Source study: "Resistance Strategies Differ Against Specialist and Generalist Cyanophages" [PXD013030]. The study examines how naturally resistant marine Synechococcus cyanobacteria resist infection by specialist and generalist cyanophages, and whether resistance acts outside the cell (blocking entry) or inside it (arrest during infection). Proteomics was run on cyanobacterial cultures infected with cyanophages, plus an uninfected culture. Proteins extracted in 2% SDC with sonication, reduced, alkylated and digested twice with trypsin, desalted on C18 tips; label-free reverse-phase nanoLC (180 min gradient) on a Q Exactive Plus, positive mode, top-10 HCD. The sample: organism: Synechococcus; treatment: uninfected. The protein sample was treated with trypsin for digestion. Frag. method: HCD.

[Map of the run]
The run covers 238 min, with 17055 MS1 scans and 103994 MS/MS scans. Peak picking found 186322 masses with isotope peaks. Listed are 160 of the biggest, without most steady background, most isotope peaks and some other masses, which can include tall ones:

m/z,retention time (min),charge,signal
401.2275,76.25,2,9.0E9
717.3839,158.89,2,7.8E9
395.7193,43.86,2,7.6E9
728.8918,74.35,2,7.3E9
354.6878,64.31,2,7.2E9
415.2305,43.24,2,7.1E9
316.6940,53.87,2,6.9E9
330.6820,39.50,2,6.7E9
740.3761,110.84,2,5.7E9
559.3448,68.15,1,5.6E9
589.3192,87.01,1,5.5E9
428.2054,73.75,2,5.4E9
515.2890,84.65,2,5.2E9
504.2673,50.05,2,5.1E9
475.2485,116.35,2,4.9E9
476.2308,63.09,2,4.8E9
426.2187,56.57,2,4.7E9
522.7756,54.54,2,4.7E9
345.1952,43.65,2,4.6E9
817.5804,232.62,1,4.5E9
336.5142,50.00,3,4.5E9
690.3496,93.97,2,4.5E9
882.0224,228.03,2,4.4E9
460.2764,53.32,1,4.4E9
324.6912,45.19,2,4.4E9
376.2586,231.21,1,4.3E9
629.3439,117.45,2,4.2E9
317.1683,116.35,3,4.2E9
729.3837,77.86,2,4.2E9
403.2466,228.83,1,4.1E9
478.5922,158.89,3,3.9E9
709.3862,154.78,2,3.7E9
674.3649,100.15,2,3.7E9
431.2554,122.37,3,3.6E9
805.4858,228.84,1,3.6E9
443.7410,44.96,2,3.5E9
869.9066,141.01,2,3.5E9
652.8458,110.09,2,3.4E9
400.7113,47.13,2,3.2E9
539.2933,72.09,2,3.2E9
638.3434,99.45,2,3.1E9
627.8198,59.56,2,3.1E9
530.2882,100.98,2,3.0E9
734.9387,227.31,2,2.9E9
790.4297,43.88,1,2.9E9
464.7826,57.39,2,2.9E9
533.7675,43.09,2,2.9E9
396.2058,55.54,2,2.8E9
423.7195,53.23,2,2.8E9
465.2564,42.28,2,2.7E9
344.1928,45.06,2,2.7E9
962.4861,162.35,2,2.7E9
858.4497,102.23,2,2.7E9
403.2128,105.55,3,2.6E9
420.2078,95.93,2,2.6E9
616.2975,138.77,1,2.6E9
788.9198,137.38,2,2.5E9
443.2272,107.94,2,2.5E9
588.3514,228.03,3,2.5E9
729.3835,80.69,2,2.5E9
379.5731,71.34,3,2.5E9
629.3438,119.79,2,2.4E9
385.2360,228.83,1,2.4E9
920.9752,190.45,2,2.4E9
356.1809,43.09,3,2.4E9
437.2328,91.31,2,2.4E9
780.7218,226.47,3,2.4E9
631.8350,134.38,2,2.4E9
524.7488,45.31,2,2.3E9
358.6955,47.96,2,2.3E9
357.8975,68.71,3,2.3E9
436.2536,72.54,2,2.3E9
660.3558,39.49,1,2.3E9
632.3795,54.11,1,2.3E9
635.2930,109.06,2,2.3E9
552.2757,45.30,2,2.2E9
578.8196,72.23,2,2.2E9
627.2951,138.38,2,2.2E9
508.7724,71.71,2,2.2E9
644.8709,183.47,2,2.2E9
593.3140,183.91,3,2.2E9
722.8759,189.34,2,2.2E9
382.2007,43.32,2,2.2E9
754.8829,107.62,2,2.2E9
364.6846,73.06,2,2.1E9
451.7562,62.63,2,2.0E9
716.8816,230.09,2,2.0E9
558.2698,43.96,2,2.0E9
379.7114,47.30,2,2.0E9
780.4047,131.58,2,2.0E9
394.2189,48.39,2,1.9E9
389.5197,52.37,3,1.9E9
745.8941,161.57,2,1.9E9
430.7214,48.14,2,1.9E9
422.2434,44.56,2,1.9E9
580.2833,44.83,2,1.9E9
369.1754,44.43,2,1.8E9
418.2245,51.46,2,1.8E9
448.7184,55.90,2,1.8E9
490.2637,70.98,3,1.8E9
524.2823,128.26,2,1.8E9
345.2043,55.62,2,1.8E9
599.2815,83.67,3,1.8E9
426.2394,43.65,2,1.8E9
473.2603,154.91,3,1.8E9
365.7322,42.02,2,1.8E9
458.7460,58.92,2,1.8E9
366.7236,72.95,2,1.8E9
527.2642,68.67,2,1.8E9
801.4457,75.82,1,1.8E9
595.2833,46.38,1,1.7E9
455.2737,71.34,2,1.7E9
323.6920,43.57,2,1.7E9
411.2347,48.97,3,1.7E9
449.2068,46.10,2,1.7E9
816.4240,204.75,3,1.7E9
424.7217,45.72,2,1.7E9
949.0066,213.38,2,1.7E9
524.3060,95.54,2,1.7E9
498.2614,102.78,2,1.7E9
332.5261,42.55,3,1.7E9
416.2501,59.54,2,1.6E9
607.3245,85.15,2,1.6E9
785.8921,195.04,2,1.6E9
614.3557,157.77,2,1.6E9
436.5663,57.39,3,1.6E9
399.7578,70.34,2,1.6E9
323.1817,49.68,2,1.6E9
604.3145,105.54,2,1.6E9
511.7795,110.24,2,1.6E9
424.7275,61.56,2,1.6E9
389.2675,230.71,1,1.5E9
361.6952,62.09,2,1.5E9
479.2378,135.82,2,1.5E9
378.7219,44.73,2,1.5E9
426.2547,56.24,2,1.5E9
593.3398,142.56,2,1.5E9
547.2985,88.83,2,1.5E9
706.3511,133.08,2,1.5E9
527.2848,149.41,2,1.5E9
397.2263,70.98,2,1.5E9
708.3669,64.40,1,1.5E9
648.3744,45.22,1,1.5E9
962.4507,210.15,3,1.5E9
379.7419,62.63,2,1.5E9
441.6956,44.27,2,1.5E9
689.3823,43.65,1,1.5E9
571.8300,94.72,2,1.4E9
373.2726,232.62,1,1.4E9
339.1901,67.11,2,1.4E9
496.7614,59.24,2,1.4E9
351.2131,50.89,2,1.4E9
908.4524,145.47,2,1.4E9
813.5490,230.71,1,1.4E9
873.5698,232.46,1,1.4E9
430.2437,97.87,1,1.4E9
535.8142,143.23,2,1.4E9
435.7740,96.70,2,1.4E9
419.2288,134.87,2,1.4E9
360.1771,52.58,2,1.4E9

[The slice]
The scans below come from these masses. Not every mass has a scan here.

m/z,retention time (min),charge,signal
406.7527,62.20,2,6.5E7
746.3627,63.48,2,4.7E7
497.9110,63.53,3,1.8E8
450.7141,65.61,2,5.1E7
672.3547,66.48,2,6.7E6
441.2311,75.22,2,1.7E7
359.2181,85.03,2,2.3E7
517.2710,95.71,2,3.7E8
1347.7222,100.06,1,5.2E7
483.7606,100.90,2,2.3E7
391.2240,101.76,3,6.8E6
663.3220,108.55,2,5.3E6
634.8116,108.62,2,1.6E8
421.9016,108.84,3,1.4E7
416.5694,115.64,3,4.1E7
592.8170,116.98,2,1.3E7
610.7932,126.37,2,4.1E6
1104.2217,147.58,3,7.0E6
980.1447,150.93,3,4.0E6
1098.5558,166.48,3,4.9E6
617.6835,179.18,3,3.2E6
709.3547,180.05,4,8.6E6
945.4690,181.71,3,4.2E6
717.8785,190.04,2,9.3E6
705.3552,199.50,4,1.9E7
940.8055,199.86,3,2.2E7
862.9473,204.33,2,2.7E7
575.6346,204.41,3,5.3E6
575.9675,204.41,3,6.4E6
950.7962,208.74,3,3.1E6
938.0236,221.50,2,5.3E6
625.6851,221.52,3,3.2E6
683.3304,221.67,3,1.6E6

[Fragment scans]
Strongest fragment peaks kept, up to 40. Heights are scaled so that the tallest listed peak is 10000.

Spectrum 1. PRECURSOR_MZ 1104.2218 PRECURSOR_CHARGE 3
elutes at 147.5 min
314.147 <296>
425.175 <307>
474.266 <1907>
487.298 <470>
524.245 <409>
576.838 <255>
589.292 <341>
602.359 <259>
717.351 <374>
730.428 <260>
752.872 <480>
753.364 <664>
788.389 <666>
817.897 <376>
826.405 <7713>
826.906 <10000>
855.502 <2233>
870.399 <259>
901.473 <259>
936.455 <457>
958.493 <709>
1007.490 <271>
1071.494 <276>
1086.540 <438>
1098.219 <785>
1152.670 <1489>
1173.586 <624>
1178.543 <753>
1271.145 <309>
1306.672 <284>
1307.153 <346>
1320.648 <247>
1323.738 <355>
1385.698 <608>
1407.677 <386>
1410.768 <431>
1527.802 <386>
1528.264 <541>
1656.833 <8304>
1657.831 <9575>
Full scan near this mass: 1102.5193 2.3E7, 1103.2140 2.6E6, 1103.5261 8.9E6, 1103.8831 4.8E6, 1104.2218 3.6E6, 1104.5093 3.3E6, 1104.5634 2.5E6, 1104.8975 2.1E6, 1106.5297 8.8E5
Call: QQGQVSAAAASASQKEESAASGNPSLPGVSVLQR (prob. 90%)
Assignments: 314.147 is b3, 425.175 is b4-NH3, 524.245 is b5-NH3, 576.838 is y11 2+, 602.359 is y5, 855.502 is y8, 1071.494 is b23-NH3 2+, 1098.219 is parent-H2O 3+, 1152.670 is y11, 1271.145 is y26 2+, 1306.672 is y27 2+, 1323.738 is y13, 1385.698 is y29 2+, 1410.768 is y14

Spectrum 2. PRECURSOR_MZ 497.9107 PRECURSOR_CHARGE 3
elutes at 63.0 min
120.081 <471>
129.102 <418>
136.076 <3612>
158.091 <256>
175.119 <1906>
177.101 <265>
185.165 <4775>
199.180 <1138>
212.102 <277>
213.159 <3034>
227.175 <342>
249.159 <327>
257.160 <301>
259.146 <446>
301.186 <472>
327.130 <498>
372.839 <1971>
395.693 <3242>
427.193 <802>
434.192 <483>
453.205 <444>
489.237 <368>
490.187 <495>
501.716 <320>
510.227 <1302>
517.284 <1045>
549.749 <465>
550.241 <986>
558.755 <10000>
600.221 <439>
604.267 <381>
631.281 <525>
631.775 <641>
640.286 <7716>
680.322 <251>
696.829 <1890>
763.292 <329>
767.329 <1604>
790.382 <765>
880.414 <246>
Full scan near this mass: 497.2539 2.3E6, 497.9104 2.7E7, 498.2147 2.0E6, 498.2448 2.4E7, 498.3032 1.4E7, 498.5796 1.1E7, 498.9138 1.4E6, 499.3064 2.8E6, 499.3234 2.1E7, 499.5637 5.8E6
Call: VLYPNDGTDEGRR (prob. 99%)
Assignments: 136.076 is Y immonium, 158.091 is y1-NH3, 175.119 is y1, 185.165 is a2, 212.102 is internal PN, 213.159 is b2, 259.146 is y4 2+, 327.130 is internal PND, 372.839 is y10 3+, 395.693 is y7 2+, 427.193 is y11 3+, 453.205 is y8 2+, 501.716 is y9-NH3 2+, 510.227 is y9 2+, 517.284 is y4, 549.749 is y10-H2O 2+, 550.241 is y10-NH3 2+, 558.755 is y10 2+, 631.281 is y11-H2O 2+, 631.775 is y11-NH3 2+, 640.286 is y11 2+, 696.829 is y12 2+, 790.382 is y7

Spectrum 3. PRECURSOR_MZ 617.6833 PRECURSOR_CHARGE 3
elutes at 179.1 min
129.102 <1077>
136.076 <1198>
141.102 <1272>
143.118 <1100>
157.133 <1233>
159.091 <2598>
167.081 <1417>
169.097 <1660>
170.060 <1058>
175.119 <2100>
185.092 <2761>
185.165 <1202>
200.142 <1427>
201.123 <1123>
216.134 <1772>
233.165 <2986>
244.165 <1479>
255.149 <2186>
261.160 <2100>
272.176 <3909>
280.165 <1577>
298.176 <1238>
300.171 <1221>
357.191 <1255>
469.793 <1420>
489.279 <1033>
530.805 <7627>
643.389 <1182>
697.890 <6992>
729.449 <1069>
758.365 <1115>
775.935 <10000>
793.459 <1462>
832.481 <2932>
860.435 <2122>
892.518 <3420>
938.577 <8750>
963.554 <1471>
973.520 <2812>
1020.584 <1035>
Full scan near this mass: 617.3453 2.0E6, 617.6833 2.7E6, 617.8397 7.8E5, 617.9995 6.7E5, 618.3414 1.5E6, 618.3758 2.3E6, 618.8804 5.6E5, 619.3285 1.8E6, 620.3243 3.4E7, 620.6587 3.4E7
Call: WLGVPDRLETQLVPAR selected as M+1 (prob. 85%); alternatively something unlisted (prob. 15%)
Assignments: 159.091 is W immonium, 175.119 is y1, 272.176 is a2, 300.171 is b2, 357.191 is b3, 697.890 is y12 2+, 775.935 is y14 2+, 832.481 is y15 2+

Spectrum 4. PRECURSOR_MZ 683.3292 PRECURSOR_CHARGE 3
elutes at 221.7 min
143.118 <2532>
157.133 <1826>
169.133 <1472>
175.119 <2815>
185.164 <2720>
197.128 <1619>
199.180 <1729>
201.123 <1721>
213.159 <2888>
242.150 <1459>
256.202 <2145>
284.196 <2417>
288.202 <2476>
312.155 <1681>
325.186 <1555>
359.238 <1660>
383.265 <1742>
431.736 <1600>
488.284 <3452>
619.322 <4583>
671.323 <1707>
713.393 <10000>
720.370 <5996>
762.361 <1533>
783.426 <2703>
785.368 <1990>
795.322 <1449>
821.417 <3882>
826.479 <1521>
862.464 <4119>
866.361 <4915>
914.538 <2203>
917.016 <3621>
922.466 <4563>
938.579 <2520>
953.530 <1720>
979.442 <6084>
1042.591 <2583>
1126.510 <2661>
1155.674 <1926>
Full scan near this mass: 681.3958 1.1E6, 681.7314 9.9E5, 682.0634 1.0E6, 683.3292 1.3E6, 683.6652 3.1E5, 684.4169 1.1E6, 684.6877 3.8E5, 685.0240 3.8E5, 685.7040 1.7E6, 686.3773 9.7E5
Call: DDLADHGAALFTTTMEAIR (prob. 99%)
Assignments: 175.119 is y1, 288.202 is y2, 359.238 is y3, 488.284 is y4, 619.322 is y5, 720.370 is y6, 795.322 is b8, 821.417 is y7, 866.361 is b9, 922.466 is y8, 979.442 is b10, 1126.510 is b11

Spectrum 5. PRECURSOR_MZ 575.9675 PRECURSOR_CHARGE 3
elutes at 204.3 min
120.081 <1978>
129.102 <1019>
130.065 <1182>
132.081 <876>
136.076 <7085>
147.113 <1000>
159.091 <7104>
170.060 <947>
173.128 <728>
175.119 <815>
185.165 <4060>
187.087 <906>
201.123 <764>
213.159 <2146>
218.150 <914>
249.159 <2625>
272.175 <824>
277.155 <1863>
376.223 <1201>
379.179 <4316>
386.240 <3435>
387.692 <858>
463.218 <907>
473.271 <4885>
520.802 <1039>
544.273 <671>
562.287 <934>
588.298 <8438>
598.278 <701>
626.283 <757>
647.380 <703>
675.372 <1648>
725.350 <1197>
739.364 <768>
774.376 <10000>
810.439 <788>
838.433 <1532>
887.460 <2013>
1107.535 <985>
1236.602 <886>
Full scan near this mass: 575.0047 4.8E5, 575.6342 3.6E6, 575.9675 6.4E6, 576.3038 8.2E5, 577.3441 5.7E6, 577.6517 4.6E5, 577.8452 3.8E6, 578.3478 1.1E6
Call: VLYLEGYLWDSPAAK selected as M+1 (prob. 99%)
Assignments: 129.102 is y1-H2O, 136.076 is Y immonium, 147.113 is y1, 159.091 is W immonium, 185.165 is a2, 201.123 is y2-NH3, 213.159 is b2, 218.150 is y2, 249.159 is internal LY-CO, 277.155 is internal LY, 376.223 is b3, 379.179 is y7-NH3 2+, 386.240 is y4, 387.692 is y7 2+, 463.218 is internal YLEG, 473.271 is y5, 588.298 is y6, 647.380 is a6, 675.372 is b6, 774.376 is y7, 810.439 is a7, 838.433 is b7, 887.460 is y8, 1107.535 is y10

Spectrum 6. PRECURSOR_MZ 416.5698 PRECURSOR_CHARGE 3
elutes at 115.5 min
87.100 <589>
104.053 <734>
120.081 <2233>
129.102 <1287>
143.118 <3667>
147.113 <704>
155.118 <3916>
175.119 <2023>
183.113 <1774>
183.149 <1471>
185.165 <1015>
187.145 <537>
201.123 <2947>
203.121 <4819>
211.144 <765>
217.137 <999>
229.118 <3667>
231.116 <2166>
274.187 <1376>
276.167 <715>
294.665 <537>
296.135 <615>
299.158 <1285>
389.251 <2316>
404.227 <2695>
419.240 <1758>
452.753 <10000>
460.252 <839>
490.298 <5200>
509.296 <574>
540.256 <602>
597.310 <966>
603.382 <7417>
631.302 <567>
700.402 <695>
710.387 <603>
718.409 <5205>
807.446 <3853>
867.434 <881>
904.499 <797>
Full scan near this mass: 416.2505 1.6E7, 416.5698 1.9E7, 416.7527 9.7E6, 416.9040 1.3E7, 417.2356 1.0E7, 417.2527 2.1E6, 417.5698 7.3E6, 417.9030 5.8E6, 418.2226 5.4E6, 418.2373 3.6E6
Call: VMLPPLHGEVR (prob. 99%)
Assignments: 104.053 is M immonium, 175.119 is y1, 203.121 is a2, 231.116 is b2, 274.187 is y2, 299.158 is y5 2+, 404.227 is y7 2+, 452.753 is y8 2+, 460.252 is y4, 509.296 is y9 2+, 597.310 is y5, 710.387 is y6, 807.446 is y7, 904.499 is y8

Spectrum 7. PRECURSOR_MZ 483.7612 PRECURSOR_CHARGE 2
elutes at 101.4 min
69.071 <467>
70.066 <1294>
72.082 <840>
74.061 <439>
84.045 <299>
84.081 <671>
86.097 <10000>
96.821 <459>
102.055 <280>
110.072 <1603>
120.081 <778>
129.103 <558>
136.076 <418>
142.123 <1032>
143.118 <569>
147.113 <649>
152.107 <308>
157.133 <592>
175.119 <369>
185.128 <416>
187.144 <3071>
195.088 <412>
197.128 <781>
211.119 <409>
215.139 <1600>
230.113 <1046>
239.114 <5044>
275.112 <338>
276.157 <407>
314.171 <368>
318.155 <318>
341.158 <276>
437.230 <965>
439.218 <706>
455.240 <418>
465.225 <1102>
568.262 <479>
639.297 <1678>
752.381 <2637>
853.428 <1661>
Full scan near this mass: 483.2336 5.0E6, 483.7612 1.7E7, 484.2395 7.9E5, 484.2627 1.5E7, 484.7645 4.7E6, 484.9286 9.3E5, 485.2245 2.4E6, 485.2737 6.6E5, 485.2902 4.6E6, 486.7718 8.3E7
Call: ITLAEYEK (prob. 99%)
Assignments: 74.061 is T immonium, 84.045 is E-H2O immonium, 84.081 is K-NH3 immonium, 86.097 is L/I immonium, 102.055 is E immonium, 129.103 is y1-H2O, 136.076 is Y immonium, 147.113 is y1, 157.133 is internal LA-CO, 185.128 is internal LA, 187.144 is a2, 197.128 is b2-H2O, 215.139 is b2, 276.157 is y2, 314.171 is internal LAE, 439.218 is y3, 568.262 is y4, 639.297 is y5, 752.381 is y6, 853.428 is y7

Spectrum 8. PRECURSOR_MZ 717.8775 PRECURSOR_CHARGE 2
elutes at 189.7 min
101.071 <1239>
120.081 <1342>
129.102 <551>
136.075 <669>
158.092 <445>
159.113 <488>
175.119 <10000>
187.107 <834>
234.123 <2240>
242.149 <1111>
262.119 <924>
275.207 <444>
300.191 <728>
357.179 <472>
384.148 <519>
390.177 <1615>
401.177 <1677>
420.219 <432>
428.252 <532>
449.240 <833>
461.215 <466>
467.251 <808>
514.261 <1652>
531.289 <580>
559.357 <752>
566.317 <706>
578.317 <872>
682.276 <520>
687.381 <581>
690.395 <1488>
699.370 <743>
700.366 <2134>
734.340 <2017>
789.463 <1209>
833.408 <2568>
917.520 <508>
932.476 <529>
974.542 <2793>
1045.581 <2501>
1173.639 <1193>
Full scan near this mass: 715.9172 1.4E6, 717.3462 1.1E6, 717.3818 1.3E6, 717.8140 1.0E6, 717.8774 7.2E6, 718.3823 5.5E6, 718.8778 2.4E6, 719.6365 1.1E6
Call: NFQAGQVMASLIR (prob. 99%)
Assignments: 101.071 is Q immonium, 120.081 is F immonium, 158.092 is y1-NH3, 175.119 is y1, 234.123 is a2, 262.119 is b2, 390.177 is b3, 461.215 is b4, 559.357 is y5, 578.317 is y11-H2O 2+, 690.395 is y6, 789.463 is y7, 917.520 is y8, 974.542 is y9, 1045.581 is y10, 1173.639 is y11

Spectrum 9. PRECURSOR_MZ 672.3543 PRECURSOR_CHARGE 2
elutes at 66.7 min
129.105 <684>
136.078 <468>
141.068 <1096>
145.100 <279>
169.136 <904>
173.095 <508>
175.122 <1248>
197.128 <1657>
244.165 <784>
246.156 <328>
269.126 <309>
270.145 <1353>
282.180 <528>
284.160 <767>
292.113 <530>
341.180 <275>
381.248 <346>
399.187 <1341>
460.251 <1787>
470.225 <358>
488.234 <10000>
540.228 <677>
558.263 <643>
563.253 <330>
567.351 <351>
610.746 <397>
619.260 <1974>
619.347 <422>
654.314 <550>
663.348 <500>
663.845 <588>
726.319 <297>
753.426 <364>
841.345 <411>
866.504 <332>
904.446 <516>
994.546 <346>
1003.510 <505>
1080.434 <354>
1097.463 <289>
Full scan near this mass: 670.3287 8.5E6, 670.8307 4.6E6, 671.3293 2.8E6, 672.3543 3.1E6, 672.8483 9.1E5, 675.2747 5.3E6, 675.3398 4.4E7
Call: none found

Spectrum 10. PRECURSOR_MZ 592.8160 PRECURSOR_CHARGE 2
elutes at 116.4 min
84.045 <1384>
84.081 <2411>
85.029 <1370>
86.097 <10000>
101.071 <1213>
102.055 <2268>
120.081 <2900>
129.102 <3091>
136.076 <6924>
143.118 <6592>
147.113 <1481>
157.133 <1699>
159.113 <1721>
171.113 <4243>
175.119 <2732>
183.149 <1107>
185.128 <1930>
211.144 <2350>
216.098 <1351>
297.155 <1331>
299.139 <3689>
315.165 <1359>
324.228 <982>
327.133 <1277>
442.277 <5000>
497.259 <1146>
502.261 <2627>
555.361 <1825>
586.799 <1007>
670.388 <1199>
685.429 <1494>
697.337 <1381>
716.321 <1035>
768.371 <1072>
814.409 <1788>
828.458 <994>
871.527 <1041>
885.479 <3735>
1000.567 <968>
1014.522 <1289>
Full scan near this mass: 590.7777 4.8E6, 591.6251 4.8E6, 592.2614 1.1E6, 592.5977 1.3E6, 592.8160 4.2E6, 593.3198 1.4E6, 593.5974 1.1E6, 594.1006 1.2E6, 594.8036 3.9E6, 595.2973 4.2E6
Call: GLEGGTDLPIGR (prob. 99%)
Assignments: 84.045 is E-H2O immonium, 86.097 is L/I immonium, 102.055 is E immonium, 143.118 is a2, 171.113 is b2, 175.119 is y1, 183.149 is internal LP-CO, 211.144 is internal LP, 216.098 is internal GGT, 324.228 is internal LPI, 442.277 is y4, 555.361 is y5, 670.388 is y6, 828.458 is y8, 885.479 is y9, 1014.522 is y10

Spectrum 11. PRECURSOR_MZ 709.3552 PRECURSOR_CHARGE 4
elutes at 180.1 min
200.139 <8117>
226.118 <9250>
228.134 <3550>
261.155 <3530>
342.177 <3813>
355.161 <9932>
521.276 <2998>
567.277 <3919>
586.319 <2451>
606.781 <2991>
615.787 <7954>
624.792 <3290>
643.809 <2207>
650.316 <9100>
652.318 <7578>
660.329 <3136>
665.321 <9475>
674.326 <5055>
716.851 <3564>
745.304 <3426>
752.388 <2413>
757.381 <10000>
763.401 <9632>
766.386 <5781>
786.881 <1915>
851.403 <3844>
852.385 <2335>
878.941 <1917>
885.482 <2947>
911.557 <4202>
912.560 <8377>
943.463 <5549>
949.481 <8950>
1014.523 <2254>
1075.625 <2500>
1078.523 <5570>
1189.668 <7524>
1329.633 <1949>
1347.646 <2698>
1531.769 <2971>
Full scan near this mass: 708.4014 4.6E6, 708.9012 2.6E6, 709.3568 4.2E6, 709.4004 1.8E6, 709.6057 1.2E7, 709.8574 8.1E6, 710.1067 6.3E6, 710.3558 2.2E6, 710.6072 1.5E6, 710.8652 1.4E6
Call: AIPNTHLVMHGSSSVPQEWLEM[+15.9949]INK (prob. 90%)
Assignments: 200.139 is internal IN-CO, 226.118 is internal PQ, 228.134 is internal IN, 261.155 is y2, 355.161 is internal PQE, 521.276 is y4, 586.319 is y5-CH4SO, 643.809 is y10-NH3 2+, 650.316 is y5, 652.318 is y10 2+, 716.851 is b14 2+, 757.381 is b15-H2O 2+, 763.401 is y6, 766.386 is b15 2+, 878.941 is b17 2+, 885.482 is y7-CH4SO, 943.463 is b18 2+, 949.481 is y7, 1014.523 is y8-CH4SO, 1078.523 is y8, 1531.769 is b15

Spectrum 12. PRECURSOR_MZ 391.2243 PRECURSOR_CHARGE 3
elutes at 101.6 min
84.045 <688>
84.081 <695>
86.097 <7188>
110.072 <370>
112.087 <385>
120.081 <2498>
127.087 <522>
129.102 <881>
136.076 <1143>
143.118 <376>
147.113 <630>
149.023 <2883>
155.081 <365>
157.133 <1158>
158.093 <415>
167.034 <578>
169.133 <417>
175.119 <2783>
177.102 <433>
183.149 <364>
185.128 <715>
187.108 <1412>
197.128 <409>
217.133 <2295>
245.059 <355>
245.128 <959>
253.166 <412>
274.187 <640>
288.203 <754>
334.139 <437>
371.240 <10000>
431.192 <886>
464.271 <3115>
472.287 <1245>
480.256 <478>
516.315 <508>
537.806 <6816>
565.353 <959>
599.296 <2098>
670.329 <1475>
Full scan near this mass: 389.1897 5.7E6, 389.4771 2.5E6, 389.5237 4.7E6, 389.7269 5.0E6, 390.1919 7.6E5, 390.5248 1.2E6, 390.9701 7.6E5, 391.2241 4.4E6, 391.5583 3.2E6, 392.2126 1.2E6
Call: PFADLRPTVR (prob. 99%)
Assignments: 86.097 is L/I immonium, 112.087 is R-NH3 immonium, 120.081 is F immonium, 158.093 is y1-NH3, 175.119 is y1, 217.133 is a2, 245.128 is b2, 274.187 is y2, 334.139 is internal FAD, 371.240 is y6 2+, 431.192 is b4, 464.271 is y8 2+, 472.287 is y4, 537.806 is y9 2+

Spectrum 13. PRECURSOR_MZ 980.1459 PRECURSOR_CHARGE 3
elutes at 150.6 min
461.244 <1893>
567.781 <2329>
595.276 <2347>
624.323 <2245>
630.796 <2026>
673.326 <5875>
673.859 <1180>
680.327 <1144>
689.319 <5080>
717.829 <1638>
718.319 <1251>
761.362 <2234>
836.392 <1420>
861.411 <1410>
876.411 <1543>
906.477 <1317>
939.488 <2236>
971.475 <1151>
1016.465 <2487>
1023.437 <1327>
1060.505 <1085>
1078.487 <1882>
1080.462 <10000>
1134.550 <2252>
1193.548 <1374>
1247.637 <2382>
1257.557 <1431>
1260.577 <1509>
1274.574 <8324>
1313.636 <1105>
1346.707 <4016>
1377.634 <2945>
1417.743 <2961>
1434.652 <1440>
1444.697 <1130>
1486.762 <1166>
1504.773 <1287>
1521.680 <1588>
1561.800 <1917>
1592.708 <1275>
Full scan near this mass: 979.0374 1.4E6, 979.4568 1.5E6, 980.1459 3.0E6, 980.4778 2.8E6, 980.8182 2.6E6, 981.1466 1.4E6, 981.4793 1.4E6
Call: LAQAQAADHLDLVASGPSIGM[+15.9949]DDEATAVR (prob. 90%)
Assignments: 567.781 is b11 2+, 624.323 is b12 2+, 673.859 is b13 2+, 689.319 is y13 2+, 717.829 is y14 2+, 876.411 is y8, 1016.465 is y10-CH4SO, 1023.437 is y9, 1080.462 is y10, 1134.550 is b11, 1193.548 is y11, 1247.637 is b12, 1313.636 is y26 2+, 1346.707 is b13, 1377.634 is y13, 1417.743 is b14, 1434.652 is y14, 1486.762 is b15-H2O, 1504.773 is b15, 1521.680 is y15, 1561.800 is b16, 1592.708 is y16

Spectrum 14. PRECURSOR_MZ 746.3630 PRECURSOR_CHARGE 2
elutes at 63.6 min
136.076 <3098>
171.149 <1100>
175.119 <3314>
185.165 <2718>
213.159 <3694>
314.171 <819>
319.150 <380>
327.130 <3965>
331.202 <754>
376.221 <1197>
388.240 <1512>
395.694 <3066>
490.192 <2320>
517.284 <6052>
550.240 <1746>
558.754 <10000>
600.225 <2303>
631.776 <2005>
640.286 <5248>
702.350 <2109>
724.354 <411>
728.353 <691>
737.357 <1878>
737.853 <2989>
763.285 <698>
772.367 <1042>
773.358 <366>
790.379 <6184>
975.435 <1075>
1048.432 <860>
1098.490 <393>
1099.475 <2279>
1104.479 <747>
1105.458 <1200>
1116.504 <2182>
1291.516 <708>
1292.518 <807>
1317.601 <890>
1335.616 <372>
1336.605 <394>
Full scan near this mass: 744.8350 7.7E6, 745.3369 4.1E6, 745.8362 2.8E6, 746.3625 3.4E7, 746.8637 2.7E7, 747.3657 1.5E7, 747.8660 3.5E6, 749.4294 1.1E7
The same neutral mass as scan 2, in a different charge state. Recurring here: scan 2's b2, y1, y4, y7, y7 2+, y10 2+ and y11 2+.
Call: VLYPNDGTDEGRR (prob. 99%)
Assignments: 136.076 is Y immonium, 175.119 is y1, 185.165 is a2, 213.159 is b2, 327.130 is internal PND, 376.221 is b3, 388.240 is y3, 395.694 is y7 2+, 490.192 is internal YPND, 517.284 is y4, 550.240 is y10-NH3 2+, 558.754 is y10 2+, 600.225 is internal PNDGTD, 631.776 is y11-NH3 2+, 640.286 is y11 2+, 702.350 is b6, 737.357 is parent-H2O 2+, 737.853 is parent-NH3 2+, 772.367 is y7-H2O, 773.358 is y7-NH3, 790.379 is y7, 975.435 is b9, 1098.490 is y10-H2O, 1099.475 is y10-NH3, 1104.479 is b10, 1116.504 is y10, 1317.601 is b12

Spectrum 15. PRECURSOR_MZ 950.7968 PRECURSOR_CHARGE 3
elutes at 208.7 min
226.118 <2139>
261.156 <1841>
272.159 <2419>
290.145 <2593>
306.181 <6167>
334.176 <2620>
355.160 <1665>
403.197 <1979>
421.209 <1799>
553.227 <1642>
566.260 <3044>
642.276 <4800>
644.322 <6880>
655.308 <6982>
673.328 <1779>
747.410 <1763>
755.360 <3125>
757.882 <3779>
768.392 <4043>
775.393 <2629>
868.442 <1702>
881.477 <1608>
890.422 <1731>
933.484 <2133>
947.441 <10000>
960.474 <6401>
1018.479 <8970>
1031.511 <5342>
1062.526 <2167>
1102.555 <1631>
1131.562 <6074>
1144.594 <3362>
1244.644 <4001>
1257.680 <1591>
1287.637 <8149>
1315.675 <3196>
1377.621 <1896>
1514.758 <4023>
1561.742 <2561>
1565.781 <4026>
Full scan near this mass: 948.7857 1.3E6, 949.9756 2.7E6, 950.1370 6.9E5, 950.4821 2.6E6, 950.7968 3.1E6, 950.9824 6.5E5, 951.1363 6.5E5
Call: none found

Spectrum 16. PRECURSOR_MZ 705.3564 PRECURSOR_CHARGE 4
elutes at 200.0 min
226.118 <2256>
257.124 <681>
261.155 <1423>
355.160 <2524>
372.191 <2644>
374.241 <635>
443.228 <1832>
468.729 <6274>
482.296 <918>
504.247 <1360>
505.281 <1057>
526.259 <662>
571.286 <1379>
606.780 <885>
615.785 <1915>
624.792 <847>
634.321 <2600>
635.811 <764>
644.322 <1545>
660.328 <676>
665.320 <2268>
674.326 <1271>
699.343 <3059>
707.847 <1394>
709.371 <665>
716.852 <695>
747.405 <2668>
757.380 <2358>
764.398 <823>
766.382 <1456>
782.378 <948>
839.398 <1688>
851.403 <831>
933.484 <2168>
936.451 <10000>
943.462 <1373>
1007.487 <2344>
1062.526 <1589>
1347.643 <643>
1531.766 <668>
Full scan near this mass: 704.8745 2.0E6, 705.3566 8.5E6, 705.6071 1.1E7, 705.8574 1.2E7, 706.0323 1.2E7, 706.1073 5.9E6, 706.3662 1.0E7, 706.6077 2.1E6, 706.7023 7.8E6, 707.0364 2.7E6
Against scan 11, the neutral mass is about 16.00 Da lighter. The peaks in common include scan 11's b14 2+, b15, b15 2+, b18 2+ and y2. Shifted by that mass, divided by the ion's charge: that scan's y4 to 505.281, y7 to 933.484, y8 to 1062.526, y10 2+ to 644.322.
Call: AIPNTHLVMHGSSSVPQEWLEMINK (prob. 90%)
Assignments: 261.155 is y2, 355.160 is internal PQE, 374.241 is y3, 505.281 is y4, 635.811 is y10-NH3 2+, 644.322 is y10 2+, 707.847 is b14-H2O 2+, 716.852 is b14 2+, 747.405 is b7, 757.380 is b15-H2O 2+, 766.382 is b15 2+, 933.484 is y7, 943.462 is b18 2+, 1062.526 is y8, 1531.766 is b15

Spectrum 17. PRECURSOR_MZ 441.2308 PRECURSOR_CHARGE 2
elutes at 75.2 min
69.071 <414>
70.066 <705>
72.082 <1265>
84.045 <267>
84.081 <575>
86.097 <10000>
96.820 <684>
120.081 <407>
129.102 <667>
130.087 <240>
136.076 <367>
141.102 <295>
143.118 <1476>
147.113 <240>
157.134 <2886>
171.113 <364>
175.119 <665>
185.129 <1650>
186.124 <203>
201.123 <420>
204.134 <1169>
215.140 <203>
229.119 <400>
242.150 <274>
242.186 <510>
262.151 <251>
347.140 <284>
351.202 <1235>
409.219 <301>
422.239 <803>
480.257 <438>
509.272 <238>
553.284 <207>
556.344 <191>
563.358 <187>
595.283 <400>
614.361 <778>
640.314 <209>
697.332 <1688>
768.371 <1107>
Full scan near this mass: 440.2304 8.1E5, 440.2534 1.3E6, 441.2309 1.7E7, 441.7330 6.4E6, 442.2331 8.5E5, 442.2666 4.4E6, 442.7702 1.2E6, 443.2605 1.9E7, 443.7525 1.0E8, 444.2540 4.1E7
Call: not identified

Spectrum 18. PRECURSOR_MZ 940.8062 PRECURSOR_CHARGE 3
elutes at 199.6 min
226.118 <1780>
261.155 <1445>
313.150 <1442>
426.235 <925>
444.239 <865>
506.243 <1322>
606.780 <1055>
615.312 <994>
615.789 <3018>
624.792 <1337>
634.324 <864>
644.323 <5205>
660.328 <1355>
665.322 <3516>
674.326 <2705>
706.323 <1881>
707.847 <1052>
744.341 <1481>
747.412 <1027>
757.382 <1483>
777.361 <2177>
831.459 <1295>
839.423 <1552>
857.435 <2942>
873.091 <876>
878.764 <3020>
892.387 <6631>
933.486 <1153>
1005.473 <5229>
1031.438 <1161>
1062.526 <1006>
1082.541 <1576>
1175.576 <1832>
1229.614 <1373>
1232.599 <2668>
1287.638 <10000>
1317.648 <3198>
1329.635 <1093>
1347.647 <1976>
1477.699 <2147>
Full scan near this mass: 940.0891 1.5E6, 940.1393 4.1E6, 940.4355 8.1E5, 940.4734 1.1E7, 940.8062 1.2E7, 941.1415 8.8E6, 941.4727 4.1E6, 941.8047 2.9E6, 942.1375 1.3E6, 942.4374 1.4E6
Call: AIPNTHLVMHGSSSVPQEWLEMINK selected as M+2 (prob. 90%)
Assignments: 261.155 is y2, 313.150 is internal PNT, 426.235 is internal IPNT, 634.324 is b6, 644.323 is y10 2+, 707.847 is b14-H2O 2+, 747.412 is b7, 757.382 is b15-H2O 2+, 878.764 is y23 3+, 933.486 is y7, 1062.526 is y8, 1287.638 is y10, 1317.648 is y23 2+

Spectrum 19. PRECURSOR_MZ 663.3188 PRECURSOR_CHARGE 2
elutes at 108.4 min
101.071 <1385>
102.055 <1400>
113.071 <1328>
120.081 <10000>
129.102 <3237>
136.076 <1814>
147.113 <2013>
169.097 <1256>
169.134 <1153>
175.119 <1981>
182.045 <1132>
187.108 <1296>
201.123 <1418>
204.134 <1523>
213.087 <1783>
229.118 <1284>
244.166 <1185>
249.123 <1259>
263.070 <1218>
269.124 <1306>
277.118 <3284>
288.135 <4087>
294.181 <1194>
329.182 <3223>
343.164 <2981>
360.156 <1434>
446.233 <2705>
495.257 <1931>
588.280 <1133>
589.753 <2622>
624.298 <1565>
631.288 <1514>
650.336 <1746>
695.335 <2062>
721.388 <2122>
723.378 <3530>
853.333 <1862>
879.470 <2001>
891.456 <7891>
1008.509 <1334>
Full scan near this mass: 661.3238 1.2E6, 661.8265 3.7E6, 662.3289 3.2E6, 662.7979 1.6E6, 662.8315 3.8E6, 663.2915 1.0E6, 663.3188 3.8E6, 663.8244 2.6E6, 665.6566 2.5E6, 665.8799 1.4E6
Call: ASFEPVAYD[+57.0215]AAK (prob. 25%); alternatively ASFEPVAYDAAK[+57.0215] (prob. 15%); alternatively something unlisted (prob. 60%)
The fragments leave the site open.
Assignments, assuming the first: 102.055 is E immonium, 120.081 is F immonium, 129.102 is y1-H2O, 136.076 is Y immonium, 147.113 is y1, 201.123 is y2-NH3, 288.135 is b3-H2O, 446.233 is y8 2+, 624.298 is y5, 695.335 is y6, 891.456 is y8

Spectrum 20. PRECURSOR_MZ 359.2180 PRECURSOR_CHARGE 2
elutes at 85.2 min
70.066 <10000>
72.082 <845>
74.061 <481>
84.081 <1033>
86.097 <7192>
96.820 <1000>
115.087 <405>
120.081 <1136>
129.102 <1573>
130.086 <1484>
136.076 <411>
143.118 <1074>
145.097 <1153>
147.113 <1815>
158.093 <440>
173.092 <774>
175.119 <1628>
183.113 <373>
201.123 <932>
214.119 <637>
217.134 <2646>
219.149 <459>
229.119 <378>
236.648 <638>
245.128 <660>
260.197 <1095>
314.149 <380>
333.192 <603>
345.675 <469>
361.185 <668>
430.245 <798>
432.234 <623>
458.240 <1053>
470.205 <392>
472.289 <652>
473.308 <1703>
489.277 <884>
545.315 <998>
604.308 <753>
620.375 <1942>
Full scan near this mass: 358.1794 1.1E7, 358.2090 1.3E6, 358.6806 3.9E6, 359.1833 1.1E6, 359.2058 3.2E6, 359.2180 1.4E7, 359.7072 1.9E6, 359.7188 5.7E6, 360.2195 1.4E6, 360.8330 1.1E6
Call: PFGGVIK (prob. 90%)
Assignments: 70.066 is P immonium, 72.082 is V immonium, 84.081 is K-NH3 immonium, 86.097 is L/I immonium, 120.081 is F immonium, 129.102 is y1-H2O, 130.086 is y1-NH3, 147.113 is y1, 214.119 is internal GGV, 217.134 is a2, 245.128 is b2, 260.197 is y2, 361.185 is internal FGGV, 430.245 is a5, 458.240 is b5, 473.308 is y5, 620.375 is y6

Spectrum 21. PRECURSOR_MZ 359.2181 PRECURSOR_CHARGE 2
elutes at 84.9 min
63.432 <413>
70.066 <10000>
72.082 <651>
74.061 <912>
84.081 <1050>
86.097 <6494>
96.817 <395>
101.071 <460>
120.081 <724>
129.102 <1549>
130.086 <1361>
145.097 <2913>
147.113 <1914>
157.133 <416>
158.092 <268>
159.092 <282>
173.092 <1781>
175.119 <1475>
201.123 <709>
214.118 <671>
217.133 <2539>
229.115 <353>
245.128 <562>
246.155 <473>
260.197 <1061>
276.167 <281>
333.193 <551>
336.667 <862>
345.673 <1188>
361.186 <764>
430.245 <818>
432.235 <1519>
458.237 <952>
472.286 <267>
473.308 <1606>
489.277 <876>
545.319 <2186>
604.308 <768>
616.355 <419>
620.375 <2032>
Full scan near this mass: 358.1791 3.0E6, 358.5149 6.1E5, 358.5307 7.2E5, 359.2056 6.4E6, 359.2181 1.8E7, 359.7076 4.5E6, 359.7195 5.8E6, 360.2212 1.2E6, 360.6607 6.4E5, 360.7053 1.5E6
The same precursor as scan 20 and at about the same time. Shared peaks include that scan's b2, b5, y1, y2, y5 and y6.
Call: PFGGVIK (prob. 90%)
Assignments: 70.066 is P immonium, 72.082 is V immonium, 84.081 is K-NH3 immonium, 86.097 is L/I immonium, 120.081 is F immonium, 129.102 is y1-H2O, 130.086 is y1-NH3, 147.113 is y1, 214.118 is internal GGV, 217.133 is a2, 245.128 is b2, 260.197 is y2, 361.186 is internal FGGV, 430.245 is a5, 458.237 is b5, 473.308 is y5, 620.375 is y6

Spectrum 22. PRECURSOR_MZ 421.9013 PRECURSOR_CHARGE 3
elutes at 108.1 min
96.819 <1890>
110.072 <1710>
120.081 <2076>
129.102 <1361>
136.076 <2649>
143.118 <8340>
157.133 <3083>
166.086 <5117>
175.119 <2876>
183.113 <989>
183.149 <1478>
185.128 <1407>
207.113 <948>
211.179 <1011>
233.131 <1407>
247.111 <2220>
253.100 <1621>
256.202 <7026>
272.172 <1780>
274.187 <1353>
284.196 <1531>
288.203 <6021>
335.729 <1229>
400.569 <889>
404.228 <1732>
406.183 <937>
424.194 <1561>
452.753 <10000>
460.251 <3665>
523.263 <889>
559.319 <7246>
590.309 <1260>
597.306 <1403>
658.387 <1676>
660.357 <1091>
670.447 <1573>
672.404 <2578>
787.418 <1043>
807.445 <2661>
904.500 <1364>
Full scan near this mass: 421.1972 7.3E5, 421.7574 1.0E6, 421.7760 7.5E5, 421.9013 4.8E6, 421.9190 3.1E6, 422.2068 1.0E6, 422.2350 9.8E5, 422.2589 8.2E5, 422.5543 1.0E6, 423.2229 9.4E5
Relative to scan 6, this peptide measures about 15.99 Da heavier. Shared peaks include scan 6's y1, y2, y4, y5, y7, y7 2+, y8 and y8 2+. Shifted by that mass: that scan's b2 to 247.111.
Call: VM[+15.9949]LPPLHGEVR (prob. 99%)
Assignments: 110.072 is H immonium, 175.119 is y1, 183.113 is b2-CH4SO, 247.111 is b2, 274.187 is y2, 400.569 is parent-CH4SO 3+, 404.228 is y7 2+, 452.753 is y8 2+, 460.251 is y4, 597.306 is y5, 807.445 is y7, 904.500 is y8

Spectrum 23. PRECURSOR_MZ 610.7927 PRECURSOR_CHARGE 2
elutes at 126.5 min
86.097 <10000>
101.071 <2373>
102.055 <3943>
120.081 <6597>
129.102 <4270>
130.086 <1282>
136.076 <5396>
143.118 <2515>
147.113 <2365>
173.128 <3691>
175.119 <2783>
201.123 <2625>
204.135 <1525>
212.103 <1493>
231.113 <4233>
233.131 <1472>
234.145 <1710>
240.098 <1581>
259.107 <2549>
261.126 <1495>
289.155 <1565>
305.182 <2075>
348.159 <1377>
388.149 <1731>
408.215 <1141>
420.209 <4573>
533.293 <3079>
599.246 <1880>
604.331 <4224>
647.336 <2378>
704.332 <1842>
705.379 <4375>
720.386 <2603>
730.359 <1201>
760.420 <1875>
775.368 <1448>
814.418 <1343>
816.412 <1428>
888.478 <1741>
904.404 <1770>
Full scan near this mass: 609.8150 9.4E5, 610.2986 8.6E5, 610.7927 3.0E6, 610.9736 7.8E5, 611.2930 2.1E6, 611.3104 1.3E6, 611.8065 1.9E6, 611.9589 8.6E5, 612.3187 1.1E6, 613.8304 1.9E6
Call: [-17.0265]-QFEQTAIDASK (prob. 99%)
Assignments: 86.097 is L/I immonium, 101.071 is Q immonium, 102.055 is E immonium, 120.081 is F immonium, 129.102 is y1-H2O, 130.086 is y1-NH3, 147.113 is y1, 231.113 is a2, 234.145 is y2, 259.107 is b2, 305.182 is y3, 388.149 is b3, 408.215 is y8-H2O 2+, 420.209 is y4, 533.293 is y5, 599.246 is b5-H2O, 604.331 is y6, 705.379 is y7, 816.412 is y8-NH3

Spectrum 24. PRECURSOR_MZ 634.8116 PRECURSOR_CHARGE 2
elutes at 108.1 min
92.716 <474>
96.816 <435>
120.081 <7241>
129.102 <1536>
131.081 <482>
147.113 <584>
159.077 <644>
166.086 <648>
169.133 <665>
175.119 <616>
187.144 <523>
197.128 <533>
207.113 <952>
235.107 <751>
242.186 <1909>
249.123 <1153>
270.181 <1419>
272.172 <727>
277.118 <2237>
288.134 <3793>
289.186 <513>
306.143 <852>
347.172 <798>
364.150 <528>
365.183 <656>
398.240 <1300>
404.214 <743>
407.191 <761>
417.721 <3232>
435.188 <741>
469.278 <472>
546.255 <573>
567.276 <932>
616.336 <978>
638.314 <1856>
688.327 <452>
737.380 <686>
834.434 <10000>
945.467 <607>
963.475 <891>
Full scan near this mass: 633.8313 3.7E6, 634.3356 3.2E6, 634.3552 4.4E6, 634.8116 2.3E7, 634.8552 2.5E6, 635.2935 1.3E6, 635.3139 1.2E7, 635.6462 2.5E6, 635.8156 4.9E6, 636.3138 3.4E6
Call: ASFEPVAYDAAK (prob. 99%)
Assignments: 120.081 is F immonium, 129.102 is y1-H2O, 131.081 is a2, 147.113 is y1, 159.077 is b2, 169.133 is internal PV-CO, 197.128 is internal PV, 207.113 is internal SF-CO, 235.107 is internal SF, 249.123 is internal FE-CO, 277.118 is internal FE, 288.134 is b3-H2O, 289.186 is y3, 306.143 is b3, 364.150 is internal SFE, 404.214 is y4, 407.191 is a4, 417.721 is y8 2+, 435.188 is b4, 546.255 is internal PVAYD, 567.276 is y5, 638.314 is y6, 737.380 is y7, 834.434 is y8, 945.467 is y9-H2O, 963.475 is y9

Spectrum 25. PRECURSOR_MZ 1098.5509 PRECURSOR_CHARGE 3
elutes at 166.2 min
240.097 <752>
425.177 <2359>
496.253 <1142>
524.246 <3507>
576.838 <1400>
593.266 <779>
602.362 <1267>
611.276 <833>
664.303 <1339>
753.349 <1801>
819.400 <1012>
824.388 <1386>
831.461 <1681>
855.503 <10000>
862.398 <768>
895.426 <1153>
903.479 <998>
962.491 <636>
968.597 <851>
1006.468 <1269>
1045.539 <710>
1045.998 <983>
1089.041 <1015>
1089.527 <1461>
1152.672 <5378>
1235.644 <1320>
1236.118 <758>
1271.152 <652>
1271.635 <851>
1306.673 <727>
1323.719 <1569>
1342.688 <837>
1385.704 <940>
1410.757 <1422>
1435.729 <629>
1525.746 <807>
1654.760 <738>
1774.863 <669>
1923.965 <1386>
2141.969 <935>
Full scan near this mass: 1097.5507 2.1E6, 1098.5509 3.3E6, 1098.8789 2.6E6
Compared with scan 1, the neutral mass is about 17.01 Da lighter. The peaks in common include that scan's y8, y11, y11 2+, y13, y14, y26 2+, y27 2+ and y29 2+.
Call: [-17.0265]-QQGQVSAAAASASQKEESAASGNPSLPGVSVLQR (prob. 90%)
Assignments: 240.097 is b2, 425.177 is b4, 496.253 is a5, 524.246 is b5, 576.838 is y11 2+, 593.266 is b6-H2O, 602.362 is y5, 611.276 is b6, 664.303 is b7-H2O, 753.349 is b8, 824.388 is b9, 855.503 is y8, 862.398 is b18-H2O 2+, 895.426 is b10, 968.597 is y9, 1152.672 is y11, 1235.644 is y25 2+, 1271.152 is y26 2+, 1306.673 is y27 2+, 1323.719 is y13, 1385.704 is y29 2+, 1410.757 is y14, 1525.746 is b16, 1654.760 is b17, 2141.969 is b23

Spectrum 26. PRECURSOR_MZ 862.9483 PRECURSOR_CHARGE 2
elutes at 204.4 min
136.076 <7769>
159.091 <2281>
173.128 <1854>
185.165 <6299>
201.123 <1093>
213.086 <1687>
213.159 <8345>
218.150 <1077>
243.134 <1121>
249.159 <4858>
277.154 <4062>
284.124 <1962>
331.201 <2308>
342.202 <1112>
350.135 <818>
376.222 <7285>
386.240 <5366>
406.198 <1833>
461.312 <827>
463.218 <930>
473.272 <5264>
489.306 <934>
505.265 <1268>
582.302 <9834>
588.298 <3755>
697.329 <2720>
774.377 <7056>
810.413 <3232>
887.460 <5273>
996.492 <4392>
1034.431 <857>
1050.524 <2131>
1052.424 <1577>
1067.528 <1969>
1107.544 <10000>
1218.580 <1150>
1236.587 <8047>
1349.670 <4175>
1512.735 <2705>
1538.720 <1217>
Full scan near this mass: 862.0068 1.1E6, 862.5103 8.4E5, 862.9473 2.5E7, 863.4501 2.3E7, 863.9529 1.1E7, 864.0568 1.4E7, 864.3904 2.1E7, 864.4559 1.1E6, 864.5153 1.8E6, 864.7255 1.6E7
Call: VLYLEGYLWDSPAAK (prob. 99%)
Assignments: 136.076 is Y immonium, 159.091 is W immonium, 185.165 is a2, 201.123 is y2-NH3, 213.159 is b2, 218.150 is y2, 243.134 is internal LE, 249.159 is internal LY-CO, 277.154 is internal LY, 350.135 is internal EGY, 376.222 is b3, 386.240 is y4, 406.198 is internal YLE, 461.312 is a4, 463.218 is internal YLEG, 473.272 is y5, 489.306 is b4, 588.298 is y6, 774.377 is y7, 887.460 is y8, 1050.524 is y9, 1107.544 is y10, 1218.580 is y11-H2O, 1236.587 is y11, 1349.670 is y12, 1512.735 is y13

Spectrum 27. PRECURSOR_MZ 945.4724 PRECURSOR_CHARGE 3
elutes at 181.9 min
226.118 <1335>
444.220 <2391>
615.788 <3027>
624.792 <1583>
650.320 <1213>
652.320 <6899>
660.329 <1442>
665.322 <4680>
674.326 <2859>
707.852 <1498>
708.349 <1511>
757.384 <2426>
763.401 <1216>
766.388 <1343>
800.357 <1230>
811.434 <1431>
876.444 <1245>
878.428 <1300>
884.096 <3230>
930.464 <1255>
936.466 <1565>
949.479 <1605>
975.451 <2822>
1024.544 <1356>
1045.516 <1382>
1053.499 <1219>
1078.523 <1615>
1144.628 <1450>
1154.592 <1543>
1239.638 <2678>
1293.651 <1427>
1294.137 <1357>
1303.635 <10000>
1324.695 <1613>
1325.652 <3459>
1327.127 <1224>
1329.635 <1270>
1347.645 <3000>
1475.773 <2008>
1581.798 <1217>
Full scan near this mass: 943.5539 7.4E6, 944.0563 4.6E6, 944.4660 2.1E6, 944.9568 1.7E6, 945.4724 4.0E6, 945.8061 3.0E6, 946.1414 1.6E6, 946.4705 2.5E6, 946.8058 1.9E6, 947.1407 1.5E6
Same neutral mass as scan 11, in a different charge state, but 2 min later. Shared peaks include that scan's b15 2+, y5, y6, y7, y8 and y10 2+.
Call: AIPNTHLVMHGSSSVPQEWLEM[+15.9949]INK (prob. 90%)
Assignments: 650.320 is y5, 652.320 is y10 2+, 707.852 is b14-H2O 2+, 708.349 is b14-H2O 2+ isotope, 757.384 is b15-H2O 2+, 763.401 is y6, 766.388 is b15 2+, 884.096 is y23 3+, 949.479 is y7, 1078.523 is y8, 1239.638 is y10-CH4SO, 1303.635 is y10, 1325.652 is y23 2+

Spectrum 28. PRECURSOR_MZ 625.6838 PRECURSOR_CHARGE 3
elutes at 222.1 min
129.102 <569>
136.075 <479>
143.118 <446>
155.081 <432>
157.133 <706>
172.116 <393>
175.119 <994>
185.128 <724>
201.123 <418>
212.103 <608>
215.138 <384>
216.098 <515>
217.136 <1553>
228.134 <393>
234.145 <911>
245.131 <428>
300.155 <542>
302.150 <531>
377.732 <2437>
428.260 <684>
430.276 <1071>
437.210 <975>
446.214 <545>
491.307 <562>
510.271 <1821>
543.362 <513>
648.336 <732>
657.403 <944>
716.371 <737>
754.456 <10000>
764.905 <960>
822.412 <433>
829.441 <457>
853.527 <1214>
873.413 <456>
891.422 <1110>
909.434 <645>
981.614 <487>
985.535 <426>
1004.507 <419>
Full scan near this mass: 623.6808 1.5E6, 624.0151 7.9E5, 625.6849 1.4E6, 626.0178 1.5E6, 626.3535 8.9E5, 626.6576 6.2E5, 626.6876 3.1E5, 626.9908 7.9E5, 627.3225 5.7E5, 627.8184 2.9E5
Call: IADYPFTTLVPNLGVVR (prob. 99%)
Assignments: 136.075 is Y immonium, 157.133 is a2, 175.119 is y1, 185.128 is b2, 212.103 is internal PN, 215.138 is internal TL, 228.134 is internal NL, 245.131 is internal PF, 300.155 is b3, 377.732 is y7 2+, 430.276 is y4, 543.362 is y5, 657.403 is y6, 754.456 is y7, 853.527 is y8, 891.422 is b8-H2O, 909.434 is b8, 1004.507 is b9-H2O

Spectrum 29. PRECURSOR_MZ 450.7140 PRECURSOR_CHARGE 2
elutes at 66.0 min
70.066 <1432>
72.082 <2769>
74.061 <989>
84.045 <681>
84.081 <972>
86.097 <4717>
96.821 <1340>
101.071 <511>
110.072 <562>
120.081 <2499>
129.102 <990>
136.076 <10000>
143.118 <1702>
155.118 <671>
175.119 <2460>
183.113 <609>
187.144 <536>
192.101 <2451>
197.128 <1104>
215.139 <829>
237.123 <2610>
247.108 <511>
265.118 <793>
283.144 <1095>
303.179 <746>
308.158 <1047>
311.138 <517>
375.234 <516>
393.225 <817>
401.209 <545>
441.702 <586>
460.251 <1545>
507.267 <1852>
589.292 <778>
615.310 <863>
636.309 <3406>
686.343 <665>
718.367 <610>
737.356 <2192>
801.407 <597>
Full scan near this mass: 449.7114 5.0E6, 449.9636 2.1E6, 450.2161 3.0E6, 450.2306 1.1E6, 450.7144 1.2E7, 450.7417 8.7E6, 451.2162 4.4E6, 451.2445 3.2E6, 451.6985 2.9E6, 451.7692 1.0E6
Call: YTENFAR (prob. 99%)
Assignments: 74.061 is T immonium, 84.045 is E-H2O immonium, 120.081 is F immonium, 136.076 is Y immonium, 175.119 is y1, 237.123 is a2, 247.108 is b2-H2O, 265.118 is b2, 393.225 is y3, 507.267 is y4, 636.309 is y5, 737.356 is y6

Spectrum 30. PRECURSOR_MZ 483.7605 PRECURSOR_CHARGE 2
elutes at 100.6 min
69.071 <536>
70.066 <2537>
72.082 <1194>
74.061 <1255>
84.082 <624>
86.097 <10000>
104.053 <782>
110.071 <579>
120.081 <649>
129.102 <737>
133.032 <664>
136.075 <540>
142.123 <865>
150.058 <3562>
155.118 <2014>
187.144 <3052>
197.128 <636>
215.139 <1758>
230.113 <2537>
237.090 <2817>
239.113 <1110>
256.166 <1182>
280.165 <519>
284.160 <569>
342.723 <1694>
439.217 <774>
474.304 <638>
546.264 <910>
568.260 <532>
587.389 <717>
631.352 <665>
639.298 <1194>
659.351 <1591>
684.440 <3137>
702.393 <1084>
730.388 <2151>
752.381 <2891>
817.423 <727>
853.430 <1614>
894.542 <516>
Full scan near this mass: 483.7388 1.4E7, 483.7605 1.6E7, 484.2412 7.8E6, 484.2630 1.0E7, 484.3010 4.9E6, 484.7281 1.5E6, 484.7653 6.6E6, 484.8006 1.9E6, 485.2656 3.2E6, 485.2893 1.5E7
Same precursor as scan 7. The peaks in common include that scan's b2, y3, y4, y5, y6 and y7.
Call: ITLAEYEK (prob. 99%)
Assignments: 74.061 is T immonium, 84.082 is K-NH3 immonium, 86.097 is L/I immonium, 129.102 is y1-H2O, 136.075 is Y immonium, 187.144 is a2, 197.128 is b2-H2O, 215.139 is b2, 439.217 is y3, 568.260 is y4, 639.298 is y5, 752.381 is y6, 853.430 is y7

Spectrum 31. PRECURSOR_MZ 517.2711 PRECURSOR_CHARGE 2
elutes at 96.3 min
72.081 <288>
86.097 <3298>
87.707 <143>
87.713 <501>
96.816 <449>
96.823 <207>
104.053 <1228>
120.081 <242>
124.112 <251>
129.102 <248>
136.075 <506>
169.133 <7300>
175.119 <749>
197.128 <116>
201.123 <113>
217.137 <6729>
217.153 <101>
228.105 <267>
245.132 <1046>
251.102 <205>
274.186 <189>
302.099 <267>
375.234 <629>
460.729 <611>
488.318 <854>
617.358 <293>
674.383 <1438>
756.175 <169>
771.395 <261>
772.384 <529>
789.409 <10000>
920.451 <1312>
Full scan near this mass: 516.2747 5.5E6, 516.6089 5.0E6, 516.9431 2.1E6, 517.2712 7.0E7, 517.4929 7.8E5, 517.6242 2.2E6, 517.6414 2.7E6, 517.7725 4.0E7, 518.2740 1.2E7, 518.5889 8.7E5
Call: no reliable match

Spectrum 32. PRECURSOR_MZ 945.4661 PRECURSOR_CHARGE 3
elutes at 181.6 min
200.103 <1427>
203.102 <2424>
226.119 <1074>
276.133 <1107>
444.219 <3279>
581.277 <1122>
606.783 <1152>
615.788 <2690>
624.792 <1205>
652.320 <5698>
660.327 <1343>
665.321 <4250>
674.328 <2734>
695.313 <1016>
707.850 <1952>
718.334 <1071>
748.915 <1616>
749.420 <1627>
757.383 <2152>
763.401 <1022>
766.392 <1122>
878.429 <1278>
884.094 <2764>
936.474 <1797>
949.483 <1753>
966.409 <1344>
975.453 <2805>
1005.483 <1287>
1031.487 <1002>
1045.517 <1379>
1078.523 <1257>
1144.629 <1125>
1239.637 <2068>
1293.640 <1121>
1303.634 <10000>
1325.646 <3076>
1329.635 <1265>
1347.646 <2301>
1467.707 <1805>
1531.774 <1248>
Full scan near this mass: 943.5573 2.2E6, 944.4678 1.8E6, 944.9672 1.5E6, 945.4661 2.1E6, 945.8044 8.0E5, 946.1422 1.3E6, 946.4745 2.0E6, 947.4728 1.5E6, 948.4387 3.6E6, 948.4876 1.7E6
The same neutral mass as scan 11, in a different charge state. The peaks in common include that scan's b15, b15 2+, y6, y7, y8 and y10 2+.
Call: AIPNTHLVMHGSSSVPQEWLEM[+15.9949]INK (prob. 60%); alternatively something unlisted (prob. 40%)
Assignments: 652.320 is y10 2+, 707.850 is b14-H2O 2+, 757.383 is b15-H2O 2+, 763.401 is y6, 766.392 is b15 2+, 884.094 is y23 3+, 949.483 is y7, 1078.523 is y8, 1239.637 is y10-CH4SO, 1293.640 is y23-CH4SO 2+, 1303.634 is y10, 1325.646 is y23 2+, 1531.774 is b15

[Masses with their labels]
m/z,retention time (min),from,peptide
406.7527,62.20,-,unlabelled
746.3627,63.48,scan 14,VLYPNDGTDEGRR
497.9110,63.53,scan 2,VLYPNDGTDEGRR
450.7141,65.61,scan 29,YTENFAR
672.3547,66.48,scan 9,unlabelled
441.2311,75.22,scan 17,unlabelled
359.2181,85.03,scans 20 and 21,PFGGVIK
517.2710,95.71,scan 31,unlabelled
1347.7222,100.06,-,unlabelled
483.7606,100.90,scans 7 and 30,ITLAEYEK
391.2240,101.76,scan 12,PFADLRPTVR
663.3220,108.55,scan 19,ASFEPVAYD[+57.0215]AAK (only a guess)
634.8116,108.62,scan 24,ASFEPVAYDAAK
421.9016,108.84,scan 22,VM[+15.9949]LPPLHGEVR
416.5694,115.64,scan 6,VMLPPLHGEVR
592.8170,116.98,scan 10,GLEGGTDLPIGR
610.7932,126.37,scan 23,[-17.0265]-QFEQTAIDASK
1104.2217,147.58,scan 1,QQGQVSAAAASASQKEESAASGNPSLPGVSVLQR
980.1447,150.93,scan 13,LAQAQAADHLDLVASGPSIGM[+15.9949]DDEATAVR
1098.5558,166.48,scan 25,[-17.0265]-QQGQVSAAAASASQKEESAASGNPSLPGVSVLQR
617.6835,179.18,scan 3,WLGVPDRLETQLVPAR selected as M+1
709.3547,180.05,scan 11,AIPNTHLVMHGSSSVPQEWLEM[+15.9949]INK
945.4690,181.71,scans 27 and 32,AIPNTHLVMHGSSSVPQEWLEM[+15.9949]INK
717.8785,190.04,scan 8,NFQAGQVMASLIR
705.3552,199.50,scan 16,AIPNTHLVMHGSSSVPQEWLEMINK
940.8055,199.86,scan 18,AIPNTHLVMHGSSSVPQEWLEMINK selected as M+2
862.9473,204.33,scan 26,VLYLEGYLWDSPAAK
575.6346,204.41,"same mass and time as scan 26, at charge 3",VLYLEGYLWDSPAAK
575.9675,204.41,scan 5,VLYLEGYLWDSPAAK selected as M+1
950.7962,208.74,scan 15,unlabelled
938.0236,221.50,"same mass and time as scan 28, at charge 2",IADYPFTTLVPNLGVVR
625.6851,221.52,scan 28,IADYPFTTLVPNLGVVR
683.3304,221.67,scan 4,DDLADHGAALFTTTMEAIR